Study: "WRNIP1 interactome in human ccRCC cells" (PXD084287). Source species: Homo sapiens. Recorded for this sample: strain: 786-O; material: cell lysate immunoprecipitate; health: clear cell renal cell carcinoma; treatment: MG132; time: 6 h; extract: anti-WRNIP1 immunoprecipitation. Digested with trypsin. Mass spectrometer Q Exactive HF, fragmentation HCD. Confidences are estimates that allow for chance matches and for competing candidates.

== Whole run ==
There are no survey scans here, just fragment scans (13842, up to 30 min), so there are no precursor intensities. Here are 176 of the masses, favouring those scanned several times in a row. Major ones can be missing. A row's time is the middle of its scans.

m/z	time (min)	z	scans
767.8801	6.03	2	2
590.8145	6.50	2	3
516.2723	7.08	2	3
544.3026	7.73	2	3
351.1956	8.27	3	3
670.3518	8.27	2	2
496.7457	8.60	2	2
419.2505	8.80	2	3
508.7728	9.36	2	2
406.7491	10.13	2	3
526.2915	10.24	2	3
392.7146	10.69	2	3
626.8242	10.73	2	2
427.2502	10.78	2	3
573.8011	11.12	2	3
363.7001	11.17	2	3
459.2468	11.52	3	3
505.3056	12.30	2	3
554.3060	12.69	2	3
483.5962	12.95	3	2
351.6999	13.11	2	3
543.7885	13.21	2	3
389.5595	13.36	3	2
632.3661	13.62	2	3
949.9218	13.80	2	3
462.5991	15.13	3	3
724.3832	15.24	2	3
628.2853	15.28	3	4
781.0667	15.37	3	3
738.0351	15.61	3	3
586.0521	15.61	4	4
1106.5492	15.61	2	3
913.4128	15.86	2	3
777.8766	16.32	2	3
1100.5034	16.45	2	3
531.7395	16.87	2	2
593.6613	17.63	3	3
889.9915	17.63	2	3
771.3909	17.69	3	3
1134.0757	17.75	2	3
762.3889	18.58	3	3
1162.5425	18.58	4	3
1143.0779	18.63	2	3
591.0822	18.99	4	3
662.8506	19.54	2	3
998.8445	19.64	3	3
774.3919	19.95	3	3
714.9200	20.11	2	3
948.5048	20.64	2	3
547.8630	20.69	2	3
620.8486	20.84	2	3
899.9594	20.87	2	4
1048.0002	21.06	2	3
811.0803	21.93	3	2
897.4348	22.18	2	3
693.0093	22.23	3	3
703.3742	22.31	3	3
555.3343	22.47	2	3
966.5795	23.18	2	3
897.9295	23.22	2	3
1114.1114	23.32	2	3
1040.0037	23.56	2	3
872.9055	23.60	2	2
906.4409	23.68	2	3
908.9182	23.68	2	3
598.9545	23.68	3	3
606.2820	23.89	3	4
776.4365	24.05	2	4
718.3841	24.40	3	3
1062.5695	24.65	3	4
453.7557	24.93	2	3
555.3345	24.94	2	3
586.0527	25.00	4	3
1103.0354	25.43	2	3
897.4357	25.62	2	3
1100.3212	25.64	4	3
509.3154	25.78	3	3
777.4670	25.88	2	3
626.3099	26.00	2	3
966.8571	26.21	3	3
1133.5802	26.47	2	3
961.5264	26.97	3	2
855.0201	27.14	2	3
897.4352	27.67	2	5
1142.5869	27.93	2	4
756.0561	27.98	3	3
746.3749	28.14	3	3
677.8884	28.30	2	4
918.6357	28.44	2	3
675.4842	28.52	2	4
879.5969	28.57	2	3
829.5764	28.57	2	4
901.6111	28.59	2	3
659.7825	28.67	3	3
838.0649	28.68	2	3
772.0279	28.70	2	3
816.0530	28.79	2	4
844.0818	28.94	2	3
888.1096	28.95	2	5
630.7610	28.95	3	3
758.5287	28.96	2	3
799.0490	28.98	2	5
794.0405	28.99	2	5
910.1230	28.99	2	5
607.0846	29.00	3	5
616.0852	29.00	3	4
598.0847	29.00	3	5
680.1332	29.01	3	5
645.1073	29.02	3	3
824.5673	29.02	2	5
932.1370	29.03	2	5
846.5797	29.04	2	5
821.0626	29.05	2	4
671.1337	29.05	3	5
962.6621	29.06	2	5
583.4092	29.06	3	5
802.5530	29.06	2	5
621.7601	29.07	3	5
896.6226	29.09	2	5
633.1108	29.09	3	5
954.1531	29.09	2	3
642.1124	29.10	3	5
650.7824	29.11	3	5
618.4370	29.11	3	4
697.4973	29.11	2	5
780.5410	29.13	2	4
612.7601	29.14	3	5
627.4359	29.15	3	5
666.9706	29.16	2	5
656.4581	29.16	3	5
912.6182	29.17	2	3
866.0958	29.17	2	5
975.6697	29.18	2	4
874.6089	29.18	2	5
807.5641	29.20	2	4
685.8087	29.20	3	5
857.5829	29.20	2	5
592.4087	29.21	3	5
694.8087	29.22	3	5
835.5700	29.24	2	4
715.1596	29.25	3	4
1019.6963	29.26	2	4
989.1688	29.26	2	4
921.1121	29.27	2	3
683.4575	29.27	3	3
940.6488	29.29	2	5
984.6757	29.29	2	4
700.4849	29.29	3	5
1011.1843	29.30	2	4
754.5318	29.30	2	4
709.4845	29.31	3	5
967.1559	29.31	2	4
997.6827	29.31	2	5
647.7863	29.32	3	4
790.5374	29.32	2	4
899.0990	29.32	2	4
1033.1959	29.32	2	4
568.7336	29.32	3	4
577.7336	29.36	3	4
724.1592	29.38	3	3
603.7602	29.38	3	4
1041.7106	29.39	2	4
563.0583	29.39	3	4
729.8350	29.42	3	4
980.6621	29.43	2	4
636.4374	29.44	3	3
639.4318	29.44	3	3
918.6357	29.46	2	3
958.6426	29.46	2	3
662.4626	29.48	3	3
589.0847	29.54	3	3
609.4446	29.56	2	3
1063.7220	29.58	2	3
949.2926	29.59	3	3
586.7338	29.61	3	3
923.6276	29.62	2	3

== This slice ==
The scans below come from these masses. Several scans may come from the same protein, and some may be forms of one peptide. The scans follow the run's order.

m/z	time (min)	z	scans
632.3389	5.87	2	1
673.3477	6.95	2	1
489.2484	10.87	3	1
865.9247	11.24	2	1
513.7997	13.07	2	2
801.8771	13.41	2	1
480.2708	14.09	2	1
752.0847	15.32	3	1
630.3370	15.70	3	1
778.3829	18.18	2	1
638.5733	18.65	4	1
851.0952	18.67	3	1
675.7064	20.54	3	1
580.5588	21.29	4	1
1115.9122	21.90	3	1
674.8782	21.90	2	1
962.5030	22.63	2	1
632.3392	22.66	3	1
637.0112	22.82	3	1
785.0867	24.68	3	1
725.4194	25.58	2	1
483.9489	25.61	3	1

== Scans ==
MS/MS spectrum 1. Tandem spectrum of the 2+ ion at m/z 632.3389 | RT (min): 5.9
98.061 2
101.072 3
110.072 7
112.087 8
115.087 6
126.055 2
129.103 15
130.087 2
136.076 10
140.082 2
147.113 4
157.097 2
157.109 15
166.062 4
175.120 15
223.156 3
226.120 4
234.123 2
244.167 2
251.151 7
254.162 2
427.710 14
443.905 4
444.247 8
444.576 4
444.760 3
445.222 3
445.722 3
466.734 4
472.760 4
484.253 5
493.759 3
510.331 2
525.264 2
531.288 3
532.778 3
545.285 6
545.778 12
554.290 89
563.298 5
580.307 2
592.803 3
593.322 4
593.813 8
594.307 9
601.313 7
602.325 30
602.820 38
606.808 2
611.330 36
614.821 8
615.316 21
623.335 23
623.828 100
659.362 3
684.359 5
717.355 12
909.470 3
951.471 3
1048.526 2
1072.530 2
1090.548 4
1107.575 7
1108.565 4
Ranking:
  RPQYRPQYR (confident, 99%)
Labelled peaks: 101.07 (immonium Q) | 112.09 (immonium R-NH3) | 136.08 (immonium Y) | 157.11 (y1-H2O) | 175.12 (y1) | 226.12 (int(PQ)) | 254.16 (b2) | 545.29 (b4) | 545.78 (y8-NH3 2+) | 554.29 (y8 2+) | 563.30 (y4) | 623.34 (precursor-H2O 2+) | 623.83 (precursor-NH3 2+) | 684.36 (b5-NH3) | 909.47 (b7-NH3) | 1072.53 (b8-NH3) | 1090.55 (y8-NH3) | 1107.58 (y8)

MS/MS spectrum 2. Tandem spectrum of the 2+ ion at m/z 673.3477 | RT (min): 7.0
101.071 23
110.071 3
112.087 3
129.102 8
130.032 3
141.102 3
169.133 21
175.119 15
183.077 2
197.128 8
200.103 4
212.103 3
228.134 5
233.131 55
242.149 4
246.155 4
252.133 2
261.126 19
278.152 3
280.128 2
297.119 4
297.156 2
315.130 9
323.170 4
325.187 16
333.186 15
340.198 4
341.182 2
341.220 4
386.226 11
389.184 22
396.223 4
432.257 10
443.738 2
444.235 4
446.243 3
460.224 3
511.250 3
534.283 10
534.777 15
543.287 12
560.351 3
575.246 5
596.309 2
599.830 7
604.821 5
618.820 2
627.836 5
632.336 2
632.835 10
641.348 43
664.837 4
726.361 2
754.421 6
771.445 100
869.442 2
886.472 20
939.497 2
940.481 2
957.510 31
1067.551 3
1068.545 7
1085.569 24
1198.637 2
Ranking:
  M(ox)LQADPNKVSAR (confident, 99%)
Labelled peaks: 101.07 (immonium Q) | 112.09 (immonium R-NH3) | 175.12 (y1) | 197.13 (b2-CH4SO) | 200.10 (int(QA)) | 212.10 (int(PN)) | 233.13 (a2) | 242.15 (int(LQ)) | 246.16 (y2) | 261.13 (b2) | 315.13 (int(QAD)) | 325.19 (b3-CH4SO) | 333.19 (y3) | 340.20 (int(PNK)) | 386.23 (y7 2+) | 389.18 (b3) | 396.22 (b4-CH4SO) | 432.26 (y4) | 443.74 (y8 2+) | 460.22 (b4) | 511.25 (b5-CH4SO) | 534.28 (y10-H2O 2+) | 534.78 (y10-NH3 2+) | 543.29 (y10 2+) | 560.35 (y5) | 575.25 (b5) | 599.83 (y11 2+) | 641.35 (precursor-CH4SO 2+) | 664.84 (precursor-NH3 2+) | 754.42 (y7-NH3) | 771.45 (y7) | 869.44 (y8-NH3) | 886.47 (y8) | 939.50 (y9-H2O) | 940.48 (y9-NH3) | 957.51 (y9) | 1067.55 (y10-H2O) | 1068.55 (y10-NH3) | 1085.57 (y10)

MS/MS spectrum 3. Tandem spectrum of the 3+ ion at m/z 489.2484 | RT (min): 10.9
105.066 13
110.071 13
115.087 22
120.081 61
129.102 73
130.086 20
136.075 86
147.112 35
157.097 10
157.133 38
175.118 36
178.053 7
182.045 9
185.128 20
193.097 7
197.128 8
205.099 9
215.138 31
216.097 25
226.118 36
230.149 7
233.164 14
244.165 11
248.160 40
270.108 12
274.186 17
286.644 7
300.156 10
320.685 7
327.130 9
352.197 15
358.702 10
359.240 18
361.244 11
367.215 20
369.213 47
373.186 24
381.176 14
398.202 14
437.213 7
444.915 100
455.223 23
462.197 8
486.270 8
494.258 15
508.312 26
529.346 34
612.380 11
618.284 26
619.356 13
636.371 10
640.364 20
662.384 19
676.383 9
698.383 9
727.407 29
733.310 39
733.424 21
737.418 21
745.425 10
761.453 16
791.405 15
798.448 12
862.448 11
Ranking:
  KGPDGYDPQFITK (confident, 99%)
Labelled peaks: 120.08 (immonium F) | 129.10 (y1-H2O) | 130.09 (y1-NH3) | 136.08 (immonium Y) | 147.11 (y1) | 230.15 (y2-H2O) | 248.16 (y2) | 270.11 (int(GPD)) | 327.13 (int(GPDG)) | 358.70 (y6-NH3 2+) | 361.24 (y3) | 367.22 (y6 2+) | 373.19 (int(PQF)) | 381.18 (b4-NH3) | 398.20 (b4) | 437.21 (b5-H2O) | 455.22 (b5) | 486.27 (int(PQFI)) | 508.31 (y4) | 618.28 (b6) | 636.37 (y5) | 733.31 (b7) | 733.42 (y6)

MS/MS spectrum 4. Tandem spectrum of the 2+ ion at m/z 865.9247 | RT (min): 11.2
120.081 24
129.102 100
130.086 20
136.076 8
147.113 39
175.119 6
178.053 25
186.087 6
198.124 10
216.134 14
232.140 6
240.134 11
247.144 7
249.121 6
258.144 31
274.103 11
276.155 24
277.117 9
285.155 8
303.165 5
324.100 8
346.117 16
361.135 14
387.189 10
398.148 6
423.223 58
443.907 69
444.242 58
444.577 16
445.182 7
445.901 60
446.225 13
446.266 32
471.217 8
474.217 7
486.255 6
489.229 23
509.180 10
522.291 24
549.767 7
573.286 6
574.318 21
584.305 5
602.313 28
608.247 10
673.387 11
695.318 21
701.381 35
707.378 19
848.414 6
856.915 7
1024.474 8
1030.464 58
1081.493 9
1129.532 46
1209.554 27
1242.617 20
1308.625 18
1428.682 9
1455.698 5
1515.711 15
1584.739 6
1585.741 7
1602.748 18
Ranking:
  KSSGEIVYC(cam)GQVFEK (confident, 99%)
Labelled peaks: 120.08 (immonium F) | 129.10 (y1-H2O) | 130.09 (y1-NH3) | 136.08 (immonium Y) | 147.11 (y1) | 186.09 (int(GQ)) | 198.12 (b2-H2O) | 216.13 (b2) | 247.14 (int(VF)) | 249.12 (int(FE-CO)) | 258.14 (y2-H2O) | 274.10 (int(SGE)) | 276.16 (y2) | 277.12 (int(FE)) | 285.16 (b3-H2O) | 303.17 (b3) | 324.10 (int(YC(cam))) | 346.12 (int(C(cam)GQ)) | 361.14 (int(SSGE)) | 387.19 (int(SGEI)) | 423.22 (y3) | 471.22 (b5-H2O) | 489.23 (b5) | 509.18 (int(YC(cam)GQ)) | 522.29 (y4) | 574.32 (a6) | 584.31 (b6-H2O) | 602.31 (b6) | 673.39 (a7) | 701.38 (b7) | 707.38 (y6) | 856.92 (precursor-H2O 2+) | 1024.47 (b9) | 1030.46 (y8) | 1081.49 (b10) | 1129.53 (y9) | 1209.55 (b11) | 1242.62 (y10) | 1308.63 (b12) | 1428.68 (y12) | 1455.70 (b13) | 1515.71 (y13) | 1584.74 (b14) | 1585.74 (b14 iso1) | 1602.75 (y14)

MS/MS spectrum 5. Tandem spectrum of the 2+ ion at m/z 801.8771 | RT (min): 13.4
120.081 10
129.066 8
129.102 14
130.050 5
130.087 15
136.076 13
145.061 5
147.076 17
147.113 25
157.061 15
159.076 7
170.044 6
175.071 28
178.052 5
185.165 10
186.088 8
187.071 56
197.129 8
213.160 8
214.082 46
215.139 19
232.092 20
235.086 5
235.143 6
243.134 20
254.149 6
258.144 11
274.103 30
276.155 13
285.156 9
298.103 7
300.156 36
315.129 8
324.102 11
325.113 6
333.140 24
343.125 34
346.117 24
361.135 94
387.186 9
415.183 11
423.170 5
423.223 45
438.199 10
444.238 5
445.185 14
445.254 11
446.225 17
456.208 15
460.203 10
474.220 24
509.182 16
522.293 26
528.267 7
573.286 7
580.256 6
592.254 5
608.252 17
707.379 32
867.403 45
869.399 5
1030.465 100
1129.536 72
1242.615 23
Relative to scan 4, this peptide measures about 128.10 Da lighter. Shared peaks include scan 4's y1, y2, y3, y4, y6, y8, y9 and y10. Moved by the same mass: that scan's b3 to 175.07 (b2 here), b5 to 361.14 (b4 here), b6 to 474.22 (b5 here), b7 to 573.29 (b6 here).
Ranking:
  SSGEIVYC(cam)GQVFEK (confident, 99%)
Labelled peaks: 120.08 (immonium F) | 129.10 (y1-H2O) | 130.09 (y1-NH3) | 136.08 (immonium Y) | 145.06 (int(SG)) | 147.08 (a2) | 147.11 (y1) | 157.06 (b2-H2O) | 159.08 (int(GE-CO)) | 175.07 (b2) | 185.17 (int(IV-CO)) | 186.09 (int(GQ)) | 187.07 (int(GE)) | 213.16 (int(IV)) | 214.08 (b3-H2O) | 215.14 (int(EI-CO)) | 232.09 (b3) | 243.13 (int(EI)) | 258.14 (y2-H2O) | 274.10 (int(SGE)) | 276.16 (y2) | 285.16 (int(GQV)) | 300.16 (int(GEI)) | 324.10 (int(YC(cam))) | 333.14 (a4) | 343.13 (b4-H2O) | 346.12 (int(C(cam)GQ)) | 361.14 (b4) | 387.19 (int(SGEI)) | 423.17 (int(VYC(cam))) | 423.22 (y3) | 445.19 (int(C(cam)GQV)) | 446.23 (a5) | 456.21 (b5-H2O) | 474.22 (b5) | 509.18 (int(YC(cam)GQ)) | 522.29 (y4) | 573.29 (b6) | 707.38 (y6) | 867.40 (y7) | 1030.47 (y8) | 1129.54 (y9) | 1242.62 (y10)

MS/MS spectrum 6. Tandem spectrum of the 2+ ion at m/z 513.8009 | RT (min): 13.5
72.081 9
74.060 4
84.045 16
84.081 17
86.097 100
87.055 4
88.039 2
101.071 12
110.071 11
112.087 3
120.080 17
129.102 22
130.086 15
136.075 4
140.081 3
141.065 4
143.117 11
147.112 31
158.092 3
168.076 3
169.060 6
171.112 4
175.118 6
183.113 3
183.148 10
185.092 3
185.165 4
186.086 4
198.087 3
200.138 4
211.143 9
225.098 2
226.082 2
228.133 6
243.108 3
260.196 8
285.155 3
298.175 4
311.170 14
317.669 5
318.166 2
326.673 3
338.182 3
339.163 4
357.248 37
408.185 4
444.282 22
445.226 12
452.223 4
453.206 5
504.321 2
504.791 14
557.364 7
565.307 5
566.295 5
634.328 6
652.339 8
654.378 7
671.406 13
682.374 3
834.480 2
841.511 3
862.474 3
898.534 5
Ranking:
  QGGLNLSPLK (confident, 99%)
Labelled peaks: 84.05 (immonium Q-NH3) | 84.08 (immonium K-NH3) | 86.10 (immonium L/I) | 87.06 (immonium N) | 101.07 (a1) | 129.10 (y1-H2O) | 130.09 (y1-NH3) | 143.12 (int(GL-CO)) | 147.11 (y1) | 158.09 (a2) | 168.08 (b2-H2O) | 169.06 (b2-NH3) | 171.11 (int(GL)) | 183.15 (int(PL-CO)) | 185.09 (int(SP)) | 186.09 (b2) | 200.14 (int(LN-CO)) | 211.14 (int(PL)) | 225.10 (b3-H2O) | 226.08 (b3-NH3) | 228.13 (int(LN)) | 243.11 (b3) | 260.20 (y2) | 285.16 (int(GLN)) | 298.18 (int(LSP)) | 338.18 (b4-H2O) | 339.16 (b4-NH3) | 357.25 (y3) | 444.28 (y4) | 452.22 (b5-H2O) | 453.21 (b5-NH3) | 504.79 (precursor-H2O 2+) | 557.36 (y5) | 565.31 (b6-H2O) | 566.30 (b6-NH3) | 652.34 (b7-H2O) | 654.38 (y6-NH3) | 671.41 (y6) | 841.51 (y8) | 862.47 (b9-H2O) | 898.53 (y9)

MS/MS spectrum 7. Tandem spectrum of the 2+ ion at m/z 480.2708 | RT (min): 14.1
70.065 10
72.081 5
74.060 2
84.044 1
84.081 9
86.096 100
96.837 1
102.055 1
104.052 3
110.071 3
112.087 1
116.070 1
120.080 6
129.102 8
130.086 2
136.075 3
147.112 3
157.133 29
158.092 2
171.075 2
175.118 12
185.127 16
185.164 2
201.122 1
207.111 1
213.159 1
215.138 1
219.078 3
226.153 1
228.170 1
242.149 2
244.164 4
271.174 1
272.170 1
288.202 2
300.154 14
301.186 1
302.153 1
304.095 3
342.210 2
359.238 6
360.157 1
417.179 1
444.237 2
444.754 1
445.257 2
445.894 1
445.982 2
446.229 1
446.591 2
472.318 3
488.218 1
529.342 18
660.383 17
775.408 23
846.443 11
Ranking:
  LADMGIAIR (confident, 99%)
Labelled peaks: 86.10 (immonium L/I) | 104.05 (immonium M) | 112.09 (immonium R-NH3) | 157.13 (a2) | 158.09 (y1-NH3) | 175.12 (y1) | 185.13 (b2) | 242.15 (int(GIA)) | 271.17 (y2-NH3) | 288.20 (y2) | 300.15 (b3) | 302.15 (int(MGI)) | 304.10 (int(DMG)) | 342.21 (y3-NH3) | 359.24 (y3) | 417.18 (int(DMGI)) | 472.32 (y4) | 488.22 (b5) | 529.34 (y5) | 660.38 (y6) | 775.41 (y7) | 846.44 (y8)

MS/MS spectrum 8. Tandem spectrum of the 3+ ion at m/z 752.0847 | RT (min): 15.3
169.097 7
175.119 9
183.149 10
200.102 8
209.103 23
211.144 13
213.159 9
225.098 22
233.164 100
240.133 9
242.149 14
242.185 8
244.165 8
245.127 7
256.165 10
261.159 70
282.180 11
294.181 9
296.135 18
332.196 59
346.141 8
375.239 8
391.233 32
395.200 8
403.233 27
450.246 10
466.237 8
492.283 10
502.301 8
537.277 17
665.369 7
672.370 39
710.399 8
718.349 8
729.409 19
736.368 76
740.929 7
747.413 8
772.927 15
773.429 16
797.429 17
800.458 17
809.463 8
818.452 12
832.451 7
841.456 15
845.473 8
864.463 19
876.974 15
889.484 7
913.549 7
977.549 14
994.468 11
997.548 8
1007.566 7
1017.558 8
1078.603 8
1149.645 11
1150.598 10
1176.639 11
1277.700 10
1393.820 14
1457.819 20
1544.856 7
Ranking:
  FLAAVAHSPLAAQLKPM(ox)TPFK (confident, 99%)
Labelled peaks: 183.15 (int(PL-CO)) | 200.10 (int(AQ)) | 209.10 (int(AH)) | 211.14 (int(PL)) | 225.10 (int(HS)) | 233.16 (a2) | 242.15 (int(QL)) | 242.19 (int(LK)) | 245.13 (int(PF)) | 256.17 (int(LAA)) | 261.16 (b2) | 282.18 (int(PLA)) | 294.18 (y2) | 296.14 (int(AHS)) | 332.20 (b3) | 346.14 (int(PM(ox)T)) | 375.24 (a4) | 391.23 (y3) | 395.20 (int(VAHS)) | 403.23 (b4) | 492.28 (y4) | 502.30 (b5) | 665.37 (y19 3+) | 672.37 (y12-NH3 2+) | 710.40 (b7) | 729.41 (y13 2+) | 736.37 (y6) | 740.93 (y14-CH4SO 2+) | 772.93 (y14 2+) | 773.43 (y14 2+ iso1) | 797.43 (b8) | 809.46 (y15-CH4SO 2+) | 832.45 (y15-H2O 2+) | 841.46 (y15 2+) | 864.46 (y7) | 876.97 (y16 2+) | 913.55 (y8-CH4SO) | 977.55 (y8) | 997.55 (y19 2+) | 1007.57 (b10) | 1078.60 (b11) | 1149.65 (b12) | 1176.64 (y10) | 1277.70 (b13) | 1393.82 (y13-CH4SO) | 1457.82 (y13) | 1544.86 (y14)

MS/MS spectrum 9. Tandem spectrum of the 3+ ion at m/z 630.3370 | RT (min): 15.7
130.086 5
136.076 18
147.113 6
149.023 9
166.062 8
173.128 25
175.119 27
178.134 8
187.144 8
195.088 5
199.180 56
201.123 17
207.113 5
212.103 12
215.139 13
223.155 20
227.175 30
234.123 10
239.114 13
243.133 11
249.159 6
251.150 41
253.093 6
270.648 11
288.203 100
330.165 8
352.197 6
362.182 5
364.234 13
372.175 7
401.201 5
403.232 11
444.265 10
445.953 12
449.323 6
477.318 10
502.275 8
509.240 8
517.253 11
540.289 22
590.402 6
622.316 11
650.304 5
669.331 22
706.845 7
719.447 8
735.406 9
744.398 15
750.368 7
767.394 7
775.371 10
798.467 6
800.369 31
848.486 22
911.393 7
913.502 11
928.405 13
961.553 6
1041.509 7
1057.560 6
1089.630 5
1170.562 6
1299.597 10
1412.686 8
Ranking:
  LLLHLEELQMEHDIR (confident, 99%)
Labelled peaks: 175.12 (y1) | 199.18 (a2) | 215.14 (int(LE-CO)) | 223.16 (int(LH-CO)) | 227.18 (b2) | 243.13 (int(LE)) | 251.15 (int(LH)) | 253.09 (int(HD)) | 270.65 (y4 2+) | 288.20 (y2) | 364.23 (int(LLH)) | 372.18 (int(LEE)) | 403.23 (y3) | 449.32 (a4) | 477.32 (b4) | 517.25 (y12 3+) | 540.29 (y4) | 590.40 (b5) | 650.30 (y10 2+) | 669.33 (y5) | 706.85 (y11 2+) | 719.45 (b6) | 775.37 (y12 2+) | 800.37 (y6) | 848.49 (b7) | 1041.51 (y8) | 1089.63 (b9) | 1170.56 (y9) | 1299.60 (y10) | 1412.69 (y11)

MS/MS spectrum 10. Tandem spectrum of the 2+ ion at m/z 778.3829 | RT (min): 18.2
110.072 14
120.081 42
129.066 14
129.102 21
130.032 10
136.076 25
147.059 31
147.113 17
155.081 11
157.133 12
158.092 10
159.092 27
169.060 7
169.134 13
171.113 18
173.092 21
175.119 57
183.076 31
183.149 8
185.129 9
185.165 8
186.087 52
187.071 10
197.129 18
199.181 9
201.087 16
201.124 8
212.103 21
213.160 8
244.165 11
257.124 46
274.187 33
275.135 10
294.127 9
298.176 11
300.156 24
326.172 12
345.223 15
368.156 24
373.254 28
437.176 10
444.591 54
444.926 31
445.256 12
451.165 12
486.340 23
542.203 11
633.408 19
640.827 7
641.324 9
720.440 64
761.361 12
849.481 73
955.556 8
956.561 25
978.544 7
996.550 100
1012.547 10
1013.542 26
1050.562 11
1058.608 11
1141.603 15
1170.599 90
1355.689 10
Ranking:
  EAGQC(pam)FESFLVVR (fairly confident, 90%)
Labelled peaks: 120.08 (immonium F) | 129.07 (int(AG)) | 158.09 (y1-NH3) | 173.09 (a2) | 175.12 (y1) | 183.08 (b2-H2O) | 185.17 (int(LV-CO)) | 186.09 (int(GQ)) | 201.09 (b2) | 213.16 (int(LV)) | 257.12 (int(AGQ)) | 274.19 (y2) | 368.16 (b4-H2O) | 373.25 (y3) | 451.17 (int(C(pam)FE)) | 486.34 (y4) | 542.20 (b5-H2O) | 633.41 (y5) | 640.83 (y10-H2O 2+) | 641.32 (y10-NH3 2+) | 720.44 (y6) | 849.48 (y7) | 978.54 (y8-H2O) | 996.55 (y8) | 1170.60 (y9) | 1355.69 (y11)

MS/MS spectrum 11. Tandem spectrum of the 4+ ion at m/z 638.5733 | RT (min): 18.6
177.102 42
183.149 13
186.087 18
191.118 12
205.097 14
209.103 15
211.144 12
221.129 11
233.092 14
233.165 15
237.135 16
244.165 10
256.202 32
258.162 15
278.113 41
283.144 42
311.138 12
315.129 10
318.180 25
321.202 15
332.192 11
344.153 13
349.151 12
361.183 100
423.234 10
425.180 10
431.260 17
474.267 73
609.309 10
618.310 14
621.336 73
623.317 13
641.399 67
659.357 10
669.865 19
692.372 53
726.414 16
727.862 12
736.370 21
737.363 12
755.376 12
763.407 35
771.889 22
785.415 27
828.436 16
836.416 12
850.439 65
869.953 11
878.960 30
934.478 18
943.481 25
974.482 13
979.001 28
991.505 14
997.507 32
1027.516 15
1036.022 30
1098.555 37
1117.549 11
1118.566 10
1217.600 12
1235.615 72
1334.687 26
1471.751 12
Ranking:
  LGFYNAETLAHVHTFSAAFLGER (confident, 99%)
Labelled peaks: 177.10 (int(GF-CO)) | 186.09 (int(NA)) | 205.10 (int(GF)) | 209.10 (int(AH)) | 237.14 (int(HV)) | 278.11 (int(YN)) | 283.14 (int(FY-CO)) | 311.14 (int(FY)) | 315.13 (int(NAE)) | 318.18 (b3) | 344.15 (y3-NH3) | 349.15 (int(YNA)) | 361.18 (y3) | 423.23 (int(TLAH)) | 425.18 (int(FYN)) | 474.27 (y4) | 609.31 (b11 2+) | 618.31 (y11 2+) | 621.34 (y5) | 692.37 (y6) | 727.86 (y13-NH3 2+) | 736.37 (y13 2+) | 763.41 (y7) | 771.89 (y14 2+) | 828.44 (y15 2+) | 850.44 (y8) | 869.95 (y16-H2O 2+) | 878.96 (y16 2+) | 934.48 (y17-H2O 2+) | 943.48 (y17 2+) | 979.00 (y18 2+) | 997.51 (y9) | 1027.52 (y19-NH3 2+) | 1036.02 (y19 2+) | 1098.56 (y10) | 1117.55 (y20 2+) | 1217.60 (b11) | 1235.62 (y11) | 1334.69 (y12) | 1471.75 (y13)

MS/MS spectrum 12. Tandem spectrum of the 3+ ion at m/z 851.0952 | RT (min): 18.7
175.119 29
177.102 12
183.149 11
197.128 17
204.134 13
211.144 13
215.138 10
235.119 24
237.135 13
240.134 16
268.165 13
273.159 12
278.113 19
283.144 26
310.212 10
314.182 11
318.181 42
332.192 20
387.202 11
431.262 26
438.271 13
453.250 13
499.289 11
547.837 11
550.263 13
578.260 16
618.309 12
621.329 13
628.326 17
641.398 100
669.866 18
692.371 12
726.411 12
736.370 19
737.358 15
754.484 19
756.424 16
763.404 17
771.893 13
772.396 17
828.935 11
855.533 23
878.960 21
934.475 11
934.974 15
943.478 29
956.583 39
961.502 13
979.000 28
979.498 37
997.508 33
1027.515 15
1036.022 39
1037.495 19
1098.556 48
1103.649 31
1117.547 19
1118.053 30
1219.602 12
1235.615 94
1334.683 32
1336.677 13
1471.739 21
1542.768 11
Same neutral mass as scan 11, at another charge and at about the same time. The peaks in common include that scan's y13, y13 2+, y14 2+, y16 2+, y17 2+, y18 2+, y19 2+ and y20 2+.
Ranking:
  LGFYNAETLAHVHTFSAAFLGER (confident, 99%)
Labelled peaks: 175.12 (y1) | 197.13 (int(TL-H2O)) | 215.14 (int(TL)) | 237.14 (int(HV)) | 278.11 (int(YN)) | 318.18 (b3) | 578.26 (b5-NH3) | 618.31 (y11 2+) | 621.33 (y5) | 692.37 (y6) | 736.37 (y13 2+) | 763.40 (y7) | 771.89 (y14 2+) | 772.40 (y14 2+ iso1) | 878.96 (y16 2+) | 934.48 (y17-H2O 2+) | 934.97 (y17-NH3 2+) | 943.48 (y17 2+) | 979.00 (y18 2+) | 979.50 (y9-H2O) | 997.51 (y9) | 1027.52 (y19-NH3 2+) | 1036.02 (y19 2+) | 1098.56 (y10) | 1117.55 (y20 2+) | 1118.05 (y20 2+ iso1) | 1219.60 (y22 2+) | 1235.62 (y11) | 1334.68 (y12) | 1471.74 (y13) | 1542.77 (y14)

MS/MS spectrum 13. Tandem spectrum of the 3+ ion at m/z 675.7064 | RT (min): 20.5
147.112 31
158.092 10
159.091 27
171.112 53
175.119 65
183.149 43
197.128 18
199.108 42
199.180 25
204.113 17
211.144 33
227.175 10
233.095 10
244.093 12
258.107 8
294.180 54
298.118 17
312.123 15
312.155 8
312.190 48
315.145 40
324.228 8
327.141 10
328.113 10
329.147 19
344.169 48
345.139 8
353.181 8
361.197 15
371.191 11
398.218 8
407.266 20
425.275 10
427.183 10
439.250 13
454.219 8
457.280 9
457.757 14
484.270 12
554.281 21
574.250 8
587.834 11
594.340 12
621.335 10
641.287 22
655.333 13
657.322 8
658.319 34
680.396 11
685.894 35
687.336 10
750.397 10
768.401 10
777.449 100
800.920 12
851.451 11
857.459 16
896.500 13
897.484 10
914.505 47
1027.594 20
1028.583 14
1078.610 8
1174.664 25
Ranking:
  TPLLDDPVFIHPSSVLFK (confident, 99%)
Labelled peaks: 147.11 (y1) | 171.11 (a2) | 183.15 (int(PL-CO)) | 197.13 (int(PV)) | 199.11 (b2) | 199.18 (int(LL-CO)) | 211.14 (int(PL)) | 227.18 (int(LL)) | 294.18 (y2) | 312.16 (int(DPV)) | 312.19 (b3) | 324.23 (int(PLL)) | 328.11 (int(DDP)) | 371.19 (int(PSSV)) | 398.22 (int(FIH)) | 407.27 (y3) | 425.28 (b4) | 427.18 (int(DDPV)) | 457.28 (int(PVFI)) | 457.76 (y8 2+) | 554.28 (int(PLLDD)) | 587.83 (y10 2+) | 594.34 (int(PVFIH)) | 655.33 (b6) | 680.40 (y6) | 685.89 (y12 2+) | 777.45 (y7) | 800.92 (y14 2+) | 851.45 (b8) | 857.46 (y15 2+) | 896.50 (y8-H2O) | 897.48 (y8-NH3) | 914.51 (y8) | 1027.59 (y9) | 1174.66 (y10)

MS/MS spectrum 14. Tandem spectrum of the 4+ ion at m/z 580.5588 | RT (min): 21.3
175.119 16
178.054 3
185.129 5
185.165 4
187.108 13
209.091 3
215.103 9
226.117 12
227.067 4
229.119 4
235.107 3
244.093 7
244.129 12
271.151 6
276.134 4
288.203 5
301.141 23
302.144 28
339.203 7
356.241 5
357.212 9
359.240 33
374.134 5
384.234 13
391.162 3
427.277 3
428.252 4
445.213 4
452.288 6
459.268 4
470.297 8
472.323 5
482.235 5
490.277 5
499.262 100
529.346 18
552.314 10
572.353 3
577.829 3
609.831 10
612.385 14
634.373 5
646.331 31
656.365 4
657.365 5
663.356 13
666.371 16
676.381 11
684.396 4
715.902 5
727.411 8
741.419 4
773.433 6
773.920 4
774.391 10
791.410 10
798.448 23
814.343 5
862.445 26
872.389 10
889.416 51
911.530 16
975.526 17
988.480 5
Relative to scan 7, the neutral mass is about 1359.68 Da heavier. Shared peaks include that scan's y1, y2, y3, y4 and y5.
Ranking:
  RNLDFQDVLDKLADM(ox)GIAIR (confident, 99%)
Labelled peaks: 175.12 (y1) | 185.13 (int(LA)) | 187.11 (int(DV-CO)) | 215.10 (int(DV)) | 229.12 (int(LD)) | 244.09 (int(QD)) | 244.13 (int(DK)) | 271.15 (b2) | 276.13 (int(FQ)) | 288.20 (y2) | 356.24 (a3) | 357.21 (int(LDK)) | 359.24 (y3) | 384.23 (b3) | 391.16 (int(DFQ)) | 428.25 (int(DKLA)) | 445.21 (b7 2+) | 470.30 (int(LDKL)) | 472.32 (y4) | 482.24 (b4-NH3) | 499.26 (b4) | 529.35 (y5) | 552.31 (y10 2+) | 577.83 (y11-CH4SO 2+) | 609.83 (y11 2+) | 612.39 (y6-CH4SO) | 634.37 (y12-CH4SO 2+) | 646.33 (b5) | 657.37 (y12-H2O 2+) | 666.37 (y12 2+) | 676.38 (y6) | 715.90 (y13 2+) | 727.41 (y7-CH4SO) | 774.39 (b6) | 791.41 (y7) | 798.45 (y8-CH4SO) | 862.45 (y8) | 872.39 (b7-NH3) | 889.42 (b7) | 911.53 (y9-CH4SO) | 975.53 (y9) | 988.48 (b8)

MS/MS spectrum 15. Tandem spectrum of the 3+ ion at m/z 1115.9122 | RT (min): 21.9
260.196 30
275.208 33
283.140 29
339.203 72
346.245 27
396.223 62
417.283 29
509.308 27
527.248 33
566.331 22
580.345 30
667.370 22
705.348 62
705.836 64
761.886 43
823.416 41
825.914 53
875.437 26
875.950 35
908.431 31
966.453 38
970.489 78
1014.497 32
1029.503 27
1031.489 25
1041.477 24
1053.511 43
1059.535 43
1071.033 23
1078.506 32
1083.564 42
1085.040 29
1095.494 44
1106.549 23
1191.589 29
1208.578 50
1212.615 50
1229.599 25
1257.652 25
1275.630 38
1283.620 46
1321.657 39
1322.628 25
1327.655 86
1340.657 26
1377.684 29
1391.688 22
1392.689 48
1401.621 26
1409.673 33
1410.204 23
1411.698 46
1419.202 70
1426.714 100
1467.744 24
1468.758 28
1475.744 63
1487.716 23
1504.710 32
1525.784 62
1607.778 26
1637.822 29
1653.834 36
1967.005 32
Ranking:
  GLPQLGTLGAGNHYAEIQVVDEIFNEYAAKK (confident, 99%)
Labelled peaks: 275.21 (y2) | 339.20 (int(LPQ)) | 346.25 (y3) | 396.22 (b4) | 417.28 (y4) | 509.31 (b5) | 566.33 (b6) | 580.35 (y5) | 667.37 (b7) | 705.35 (y12-NH3 2+) | 823.42 (y7) | 970.49 (y8) | 1083.56 (y9) | 1212.62 (y10) | 1283.62 (y23 2+) | 1327.66 (y11) | 1409.67 (y12-NH3) | 1410.20 (y26-H2O 2+) | 1419.20 (y26 2+) | 1426.71 (y12) | 1475.74 (y27 2+) | 1525.78 (y13) | 1653.83 (y14) | 1967.01 (y17)

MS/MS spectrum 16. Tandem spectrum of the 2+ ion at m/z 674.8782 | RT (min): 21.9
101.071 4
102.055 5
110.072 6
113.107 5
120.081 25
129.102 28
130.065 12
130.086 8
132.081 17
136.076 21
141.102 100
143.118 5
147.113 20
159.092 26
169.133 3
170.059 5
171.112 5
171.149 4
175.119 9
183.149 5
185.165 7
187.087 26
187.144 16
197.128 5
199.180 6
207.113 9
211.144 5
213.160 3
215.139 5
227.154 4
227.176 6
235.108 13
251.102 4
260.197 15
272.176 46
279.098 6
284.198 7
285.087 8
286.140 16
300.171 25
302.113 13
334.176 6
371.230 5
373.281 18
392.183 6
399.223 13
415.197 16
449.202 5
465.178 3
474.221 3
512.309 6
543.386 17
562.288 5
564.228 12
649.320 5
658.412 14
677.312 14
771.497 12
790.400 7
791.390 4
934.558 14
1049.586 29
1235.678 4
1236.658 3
Ranking:
  LWDYIDGILIK (confident, 99%)
Labelled peaks: 129.10 (y1-H2O) | 130.09 (y1-NH3) | 136.08 (immonium Y) | 147.11 (y1) | 159.09 (immonium W) | 260.20 (y2) | 272.18 (a2) | 284.20 (int(GIL)) | 286.14 (int(IDG)) | 300.17 (b2) | 373.28 (y3) | 392.18 (int(DYI)) | 399.22 (int(IDGI)) | 415.20 (b3) | 449.20 (int(YIDG)) | 465.18 (int(WDY)) | 543.39 (y5) | 658.41 (y6) | 771.50 (y7) | 934.56 (y8) | 1049.59 (y9)

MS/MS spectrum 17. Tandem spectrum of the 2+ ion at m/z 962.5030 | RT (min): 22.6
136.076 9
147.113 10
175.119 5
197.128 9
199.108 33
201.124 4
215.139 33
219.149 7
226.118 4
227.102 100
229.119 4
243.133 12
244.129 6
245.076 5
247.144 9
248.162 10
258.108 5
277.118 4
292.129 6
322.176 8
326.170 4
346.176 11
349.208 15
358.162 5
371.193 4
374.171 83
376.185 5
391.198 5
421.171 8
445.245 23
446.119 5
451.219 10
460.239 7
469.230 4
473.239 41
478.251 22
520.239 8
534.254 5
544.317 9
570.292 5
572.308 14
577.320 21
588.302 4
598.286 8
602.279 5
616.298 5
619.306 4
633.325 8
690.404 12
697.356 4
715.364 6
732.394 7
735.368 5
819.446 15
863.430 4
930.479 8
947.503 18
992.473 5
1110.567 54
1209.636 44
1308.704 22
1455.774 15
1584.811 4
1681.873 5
Ranking:
  ELPEFVVYQEIVETTK (confident, 99%)
Labelled peaks: 136.08 (immonium Y) | 147.11 (y1) | 199.11 (int(PE-CO)) | 201.12 (int(VE-CO)) | 215.14 (a2) | 219.15 (int(FV-CO)) | 227.10 (int(PE)) | 229.12 (int(VE)) | 243.13 (b2) | 247.14 (int(FV)) | 248.16 (y2) | 258.11 (int(QE)) | 277.12 (int(EF)) | 292.13 (int(YQ)) | 322.18 (b3-H2O) | 349.21 (y3) | 371.19 (int(QEI)) | 374.17 (int(PEF)) | 376.19 (int(EFV)) | 391.20 (int(VYQ)) | 421.17 (int(YQE)) | 451.22 (b4-H2O) | 460.24 (y4-H2O) | 469.23 (b4) | 473.24 (int(PEFV)) | 478.25 (y4) | 520.24 (int(VYQE)) | 534.25 (int(YQEI)) | 572.31 (int(PEFVV)) | 577.32 (y5) | 588.30 (a5) | 598.29 (b5-H2O) | 616.30 (b5) | 690.40 (y6) | 697.36 (b6-H2O) | 715.36 (b6) | 735.37 (int(PEFVVY)) | 819.45 (y7) | 930.48 (y8-NH3) | 947.50 (y8) | 1110.57 (y9) | 1209.64 (y10) | 1308.70 (y11) | 1455.77 (y12) | 1584.81 (y13) | 1681.87 (y14)

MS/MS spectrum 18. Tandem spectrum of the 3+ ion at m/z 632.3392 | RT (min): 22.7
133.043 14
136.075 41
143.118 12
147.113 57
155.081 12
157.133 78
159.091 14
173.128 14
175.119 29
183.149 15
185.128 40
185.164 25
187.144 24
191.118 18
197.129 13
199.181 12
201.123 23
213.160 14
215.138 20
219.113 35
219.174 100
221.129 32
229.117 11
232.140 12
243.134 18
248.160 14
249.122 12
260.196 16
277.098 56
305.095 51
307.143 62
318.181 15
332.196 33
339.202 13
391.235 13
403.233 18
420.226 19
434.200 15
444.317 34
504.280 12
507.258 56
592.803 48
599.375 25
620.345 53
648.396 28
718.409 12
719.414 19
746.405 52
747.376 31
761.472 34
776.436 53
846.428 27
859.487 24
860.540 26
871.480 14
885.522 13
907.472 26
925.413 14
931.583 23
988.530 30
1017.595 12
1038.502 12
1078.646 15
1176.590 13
Ranking:
  KEVFELLEMGVLSLC(cam)K (confident, 99%)
Labelled peaks: 133.04 (immonium C(cam)) | 147.11 (y1) | 307.14 (y2) | 339.20 (b3-H2O) | 420.23 (y3) | 504.28 (b4) | 507.26 (y4) | 620.35 (y5) | 718.41 (a6) | 719.41 (y6) | 746.41 (b6) | 776.44 (y7) | 859.49 (b7) | 907.47 (y8) | 988.53 (b8) | 1176.59 (b10)
Probable co-eluting peptide: AIFAVLTSVLTK, 2+, precursor 631.89. Ions: 185.13 (b2) | 248.16 (y2) | 332.20 (b3) | 403.23 (b4) | 761.47 (y7) | 860.54 (y8) | 931.58 (y9) | 1078.65 (y10)

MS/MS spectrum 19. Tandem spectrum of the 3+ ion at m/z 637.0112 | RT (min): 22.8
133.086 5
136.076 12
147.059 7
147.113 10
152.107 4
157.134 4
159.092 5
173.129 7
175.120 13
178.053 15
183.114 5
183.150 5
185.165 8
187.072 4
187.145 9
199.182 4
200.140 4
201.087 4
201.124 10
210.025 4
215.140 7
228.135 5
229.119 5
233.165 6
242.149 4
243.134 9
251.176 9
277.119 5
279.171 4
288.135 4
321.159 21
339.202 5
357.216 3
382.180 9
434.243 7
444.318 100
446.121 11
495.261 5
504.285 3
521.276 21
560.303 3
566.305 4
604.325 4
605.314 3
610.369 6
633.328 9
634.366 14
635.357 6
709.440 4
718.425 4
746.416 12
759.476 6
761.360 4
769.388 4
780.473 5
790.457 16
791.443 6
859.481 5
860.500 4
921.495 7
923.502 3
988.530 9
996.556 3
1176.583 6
Relative to scan 18, this peptide measures about 14.02 Da heavier. Recurring here: that scan's b4, b6, b7, b8, b10 and y1. Shifted by that mass: that scan's y2 to 321.16, y3 to 434.24, y4 to 521.28, y5 to 634.37, y7 to 790.46.
Ranking:
  KEVFELLEMGVLSLC(pam)K (fairly confident, 90%)
Labelled peaks: 147.11 (y1) | 321.16 (y2) | 339.20 (b3-H2O) | 357.22 (b3) | 434.24 (y3) | 504.29 (b4) | 521.28 (y4) | 633.33 (b5) | 634.37 (y5) | 746.42 (b6) | 790.46 (y7) | 859.48 (b7) | 921.50 (y8) | 988.53 (b8) | 1176.58 (b10)

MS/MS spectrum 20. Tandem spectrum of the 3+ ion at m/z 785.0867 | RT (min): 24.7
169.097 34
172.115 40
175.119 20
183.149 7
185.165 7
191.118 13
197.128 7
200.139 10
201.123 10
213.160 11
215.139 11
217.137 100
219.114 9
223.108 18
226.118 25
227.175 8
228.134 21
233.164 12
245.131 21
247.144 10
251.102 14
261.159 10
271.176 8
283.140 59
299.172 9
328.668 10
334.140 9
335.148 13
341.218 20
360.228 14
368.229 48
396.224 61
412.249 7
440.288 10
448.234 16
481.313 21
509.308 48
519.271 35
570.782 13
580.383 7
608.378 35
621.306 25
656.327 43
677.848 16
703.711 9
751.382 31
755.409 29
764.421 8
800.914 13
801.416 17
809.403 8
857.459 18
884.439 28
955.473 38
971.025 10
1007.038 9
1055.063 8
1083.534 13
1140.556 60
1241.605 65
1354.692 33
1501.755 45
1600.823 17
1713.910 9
Ranking:
  MLPAGGILVFLTGQAEVHALC(cam)R (confident, 99%)
Labelled peaks: 169.10 (int(PA)) | 175.12 (y1) | 185.17 (int(LV-CO)) | 197.13 (int(LT-H2O)) | 213.16 (int(LV)) | 215.14 (int(LT)) | 217.14 (a2) | 226.12 (int(PAG)) | 227.18 (int(IL)) | 228.13 (int(GGI)) | 233.16 (int(FL-CO)) | 245.13 (b2) | 247.14 (int(VF)) | 261.16 (int(FL)) | 283.14 (int(PAGG)) | 299.17 (int(AGGI)) | 328.67 (y5 2+) | 335.15 (y2) | 341.22 (int(GGIL)) | 360.23 (int(LVF)) | 396.22 (int(PAGGI)) | 448.23 (y3) | 509.31 (int(PAGGIL)) | 519.27 (y4) | 570.78 (y10 2+) | 621.31 (y11 2+) | 656.33 (y5) | 677.85 (y12 2+) | 703.71 (y20 3+) | 751.38 (y13 2+) | 800.91 (y14 2+) | 801.42 (y14 2+ iso1) | 857.46 (y15 2+) | 884.44 (y7) | 955.47 (y8) | 971.03 (y18 2+) | 1055.06 (y20 2+) | 1083.53 (y9) | 1140.56 (y10) | 1241.61 (y11) | 1354.69 (y12) | 1501.76 (y13) | 1600.82 (y14) | 1713.91 (y15)

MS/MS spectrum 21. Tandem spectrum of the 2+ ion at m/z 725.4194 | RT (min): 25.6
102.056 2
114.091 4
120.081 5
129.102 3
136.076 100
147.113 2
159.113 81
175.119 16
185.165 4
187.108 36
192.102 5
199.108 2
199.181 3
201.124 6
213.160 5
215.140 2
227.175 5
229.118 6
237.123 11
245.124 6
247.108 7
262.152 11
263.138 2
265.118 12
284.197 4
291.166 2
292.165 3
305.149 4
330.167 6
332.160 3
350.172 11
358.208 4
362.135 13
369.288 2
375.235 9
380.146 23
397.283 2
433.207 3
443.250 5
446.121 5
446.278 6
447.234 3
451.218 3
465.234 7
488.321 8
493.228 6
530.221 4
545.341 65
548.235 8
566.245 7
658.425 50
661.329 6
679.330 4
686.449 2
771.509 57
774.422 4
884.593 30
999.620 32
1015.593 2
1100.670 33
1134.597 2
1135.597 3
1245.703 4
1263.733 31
Ranking:
  SVYTDILIGLLSR (confident, 99%)
Labelled peaks: 136.08 (immonium Y) | 159.11 (a2) | 175.12 (y1) | 187.11 (b2) | 199.18 (int(IL-CO)) | 201.12 (int(LS)) | 227.18 (int(IL)) | 229.12 (int(DI)) | 237.12 (int(YT-CO)) | 245.12 (y2-NH3) | 247.11 (int(YT-H2O)) | 262.15 (y2) | 263.14 (int(VY)) | 265.12 (int(YT)) | 284.20 (int(LIG)) | 330.17 (int(TDI)) | 332.16 (b3-H2O) | 350.17 (b3) | 358.21 (y3-NH3) | 362.14 (int(YTD-H2O)) | 375.24 (y3) | 380.15 (int(YTD)) | 397.28 (int(ILIG)) | 433.21 (b4-H2O) | 443.25 (int(TDIL)) | 451.22 (b4) | 488.32 (y4) | 493.23 (int(YTDI)) | 545.34 (y5) | 548.24 (b5-H2O) | 566.25 (b5) | 658.43 (y6) | 679.33 (b6) | 771.51 (y7) | 884.59 (y8) | 999.62 (y9) | 1100.67 (y10) | 1263.73 (y11)

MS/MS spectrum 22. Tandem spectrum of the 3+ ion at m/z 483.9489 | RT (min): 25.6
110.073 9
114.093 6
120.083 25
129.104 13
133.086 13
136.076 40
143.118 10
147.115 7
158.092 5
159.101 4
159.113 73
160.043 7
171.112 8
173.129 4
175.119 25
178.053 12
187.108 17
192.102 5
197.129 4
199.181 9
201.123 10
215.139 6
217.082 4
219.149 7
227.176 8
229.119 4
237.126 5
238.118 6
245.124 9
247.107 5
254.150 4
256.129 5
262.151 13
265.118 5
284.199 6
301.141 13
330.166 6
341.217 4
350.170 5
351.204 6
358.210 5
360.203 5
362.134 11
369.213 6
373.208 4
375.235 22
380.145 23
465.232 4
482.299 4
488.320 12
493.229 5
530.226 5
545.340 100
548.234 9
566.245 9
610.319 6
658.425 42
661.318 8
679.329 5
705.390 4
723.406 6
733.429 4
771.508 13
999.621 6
The same neutral mass as scan 21, at another charge and at about the same time. The peaks in common include scan 21's y1, y2, y3, y4, y5, y6, y7 and y9.
Ranking:
  SVYTDILIGLLSR (confident, 99%)
Labelled peaks: 136.08 (immonium Y) | 143.12 (int(IG-CO)) | 158.09 (y1-NH3) | 159.11 (a2) | 171.11 (int(IG)) | 173.13 (int(LS-CO)) | 175.12 (y1) | 187.11 (b2) | 199.18 (int(IL-CO)) | 201.12 (int(LS)) | 217.08 (int(TD)) | 227.18 (int(IL)) | 229.12 (int(DI)) | 245.12 (y2-NH3) | 247.11 (int(YT-H2O)) | 262.15 (y2) | 265.12 (int(YT)) | 284.20 (int(LIG)) | 330.17 (int(TDI)) | 350.17 (b3) | 358.21 (y3-NH3) | 362.13 (int(YTD-H2O)) | 375.24 (y3) | 380.15 (int(YTD)) | 488.32 (y4) | 493.23 (int(YTDI)) | 545.34 (y5) | 548.23 (b5-H2O) | 566.25 (b5) | 658.43 (y6) | 661.32 (b6-H2O) | 679.33 (b6) | 771.51 (y7) | 999.62 (y9)

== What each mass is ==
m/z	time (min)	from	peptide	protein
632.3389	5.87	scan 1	RPQYRPQYR	YBX3
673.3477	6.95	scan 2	M(ox)LQADPNKVSAR	RTCB
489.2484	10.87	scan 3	KGPDGYDPQFITK	MOV10
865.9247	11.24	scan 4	KSSGEIVYC(cam)GQVFEK	RPL18A
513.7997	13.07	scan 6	QGGLNLSPLK	CMSS1
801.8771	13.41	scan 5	SSGEIVYC(cam)GQVFEK	RPL18A
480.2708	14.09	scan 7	LADMGIAIR	RTCB
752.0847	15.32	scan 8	FLAAVAHSPLAAQLKPM(ox)TPFK	MOV10
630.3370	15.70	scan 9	LLLHLEELQMEHDIR	MOV10
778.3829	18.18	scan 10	EAGQC(pam)FESFLVVR	MOV10
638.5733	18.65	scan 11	LGFYNAETLAHVHTFSAAFLGER	TRIM41
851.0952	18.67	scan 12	LGFYNAETLAHVHTFSAAFLGER	TRIM41
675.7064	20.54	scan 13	TPLLDDPVFIHPSSVLFK	DHX37
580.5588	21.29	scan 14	RNLDFQDVLDKLADM(ox)GIAIR	RTCB
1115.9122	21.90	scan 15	GLPQLGTLGAGNHYAEIQVVDEIFNEYAAKK	RTCB
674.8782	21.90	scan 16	LWDYIDGILIK	WDR75
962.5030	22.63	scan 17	ELPEFVVYQEIVETTK	DHX37
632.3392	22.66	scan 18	KEVFELLEMGVLSLC(cam)K	CMSS1
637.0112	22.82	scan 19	KEVFELLEMGVLSLC(pam)K	CMSS1
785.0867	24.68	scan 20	MLPAGGILVFLTGQAEVHALC(cam)R	DHX37
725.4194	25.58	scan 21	SVYTDILIGLLSR	DHX37
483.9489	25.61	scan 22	SVYTDILIGLLSR	DHX37

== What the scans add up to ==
- Scans 2, 7, 14 and 15: 4 peptides of RNA-splicing ligase RtcB homolog (RTCB, Q9Y3I0). These scans cover residues 199-210, 215-245 and 441-460 of its 505 residues.
- Scans 3, 8, 9 and 10: 4 peptides of Helicase MOV-10 (MOV10, Q9HCE1). These scans cover residues 12-24, 237-257, 342-356 and 715-727 of its 1003 residues.
- Scans 4 and 5: 2 peptides of Large ribosomal subunit protein eL20 (RPL18A, Q02543). These scans cover residues 56-70 of its 176 residues.
- Scans 6, 18 and 19: 2 peptides of Protein CMSS1 (CMSS1, Q9BQ75). These scans cover residues 222-231 and 255-270 of its 279 residues.
- Scans 13, 17, 20, 21 and 22: 4 peptides of Probable ATP-dependent RNA helicase DHX37 (DHX37, Q8IY37). These scans cover residues 378-390, 466-487 and 957-990 of its 1157 residues.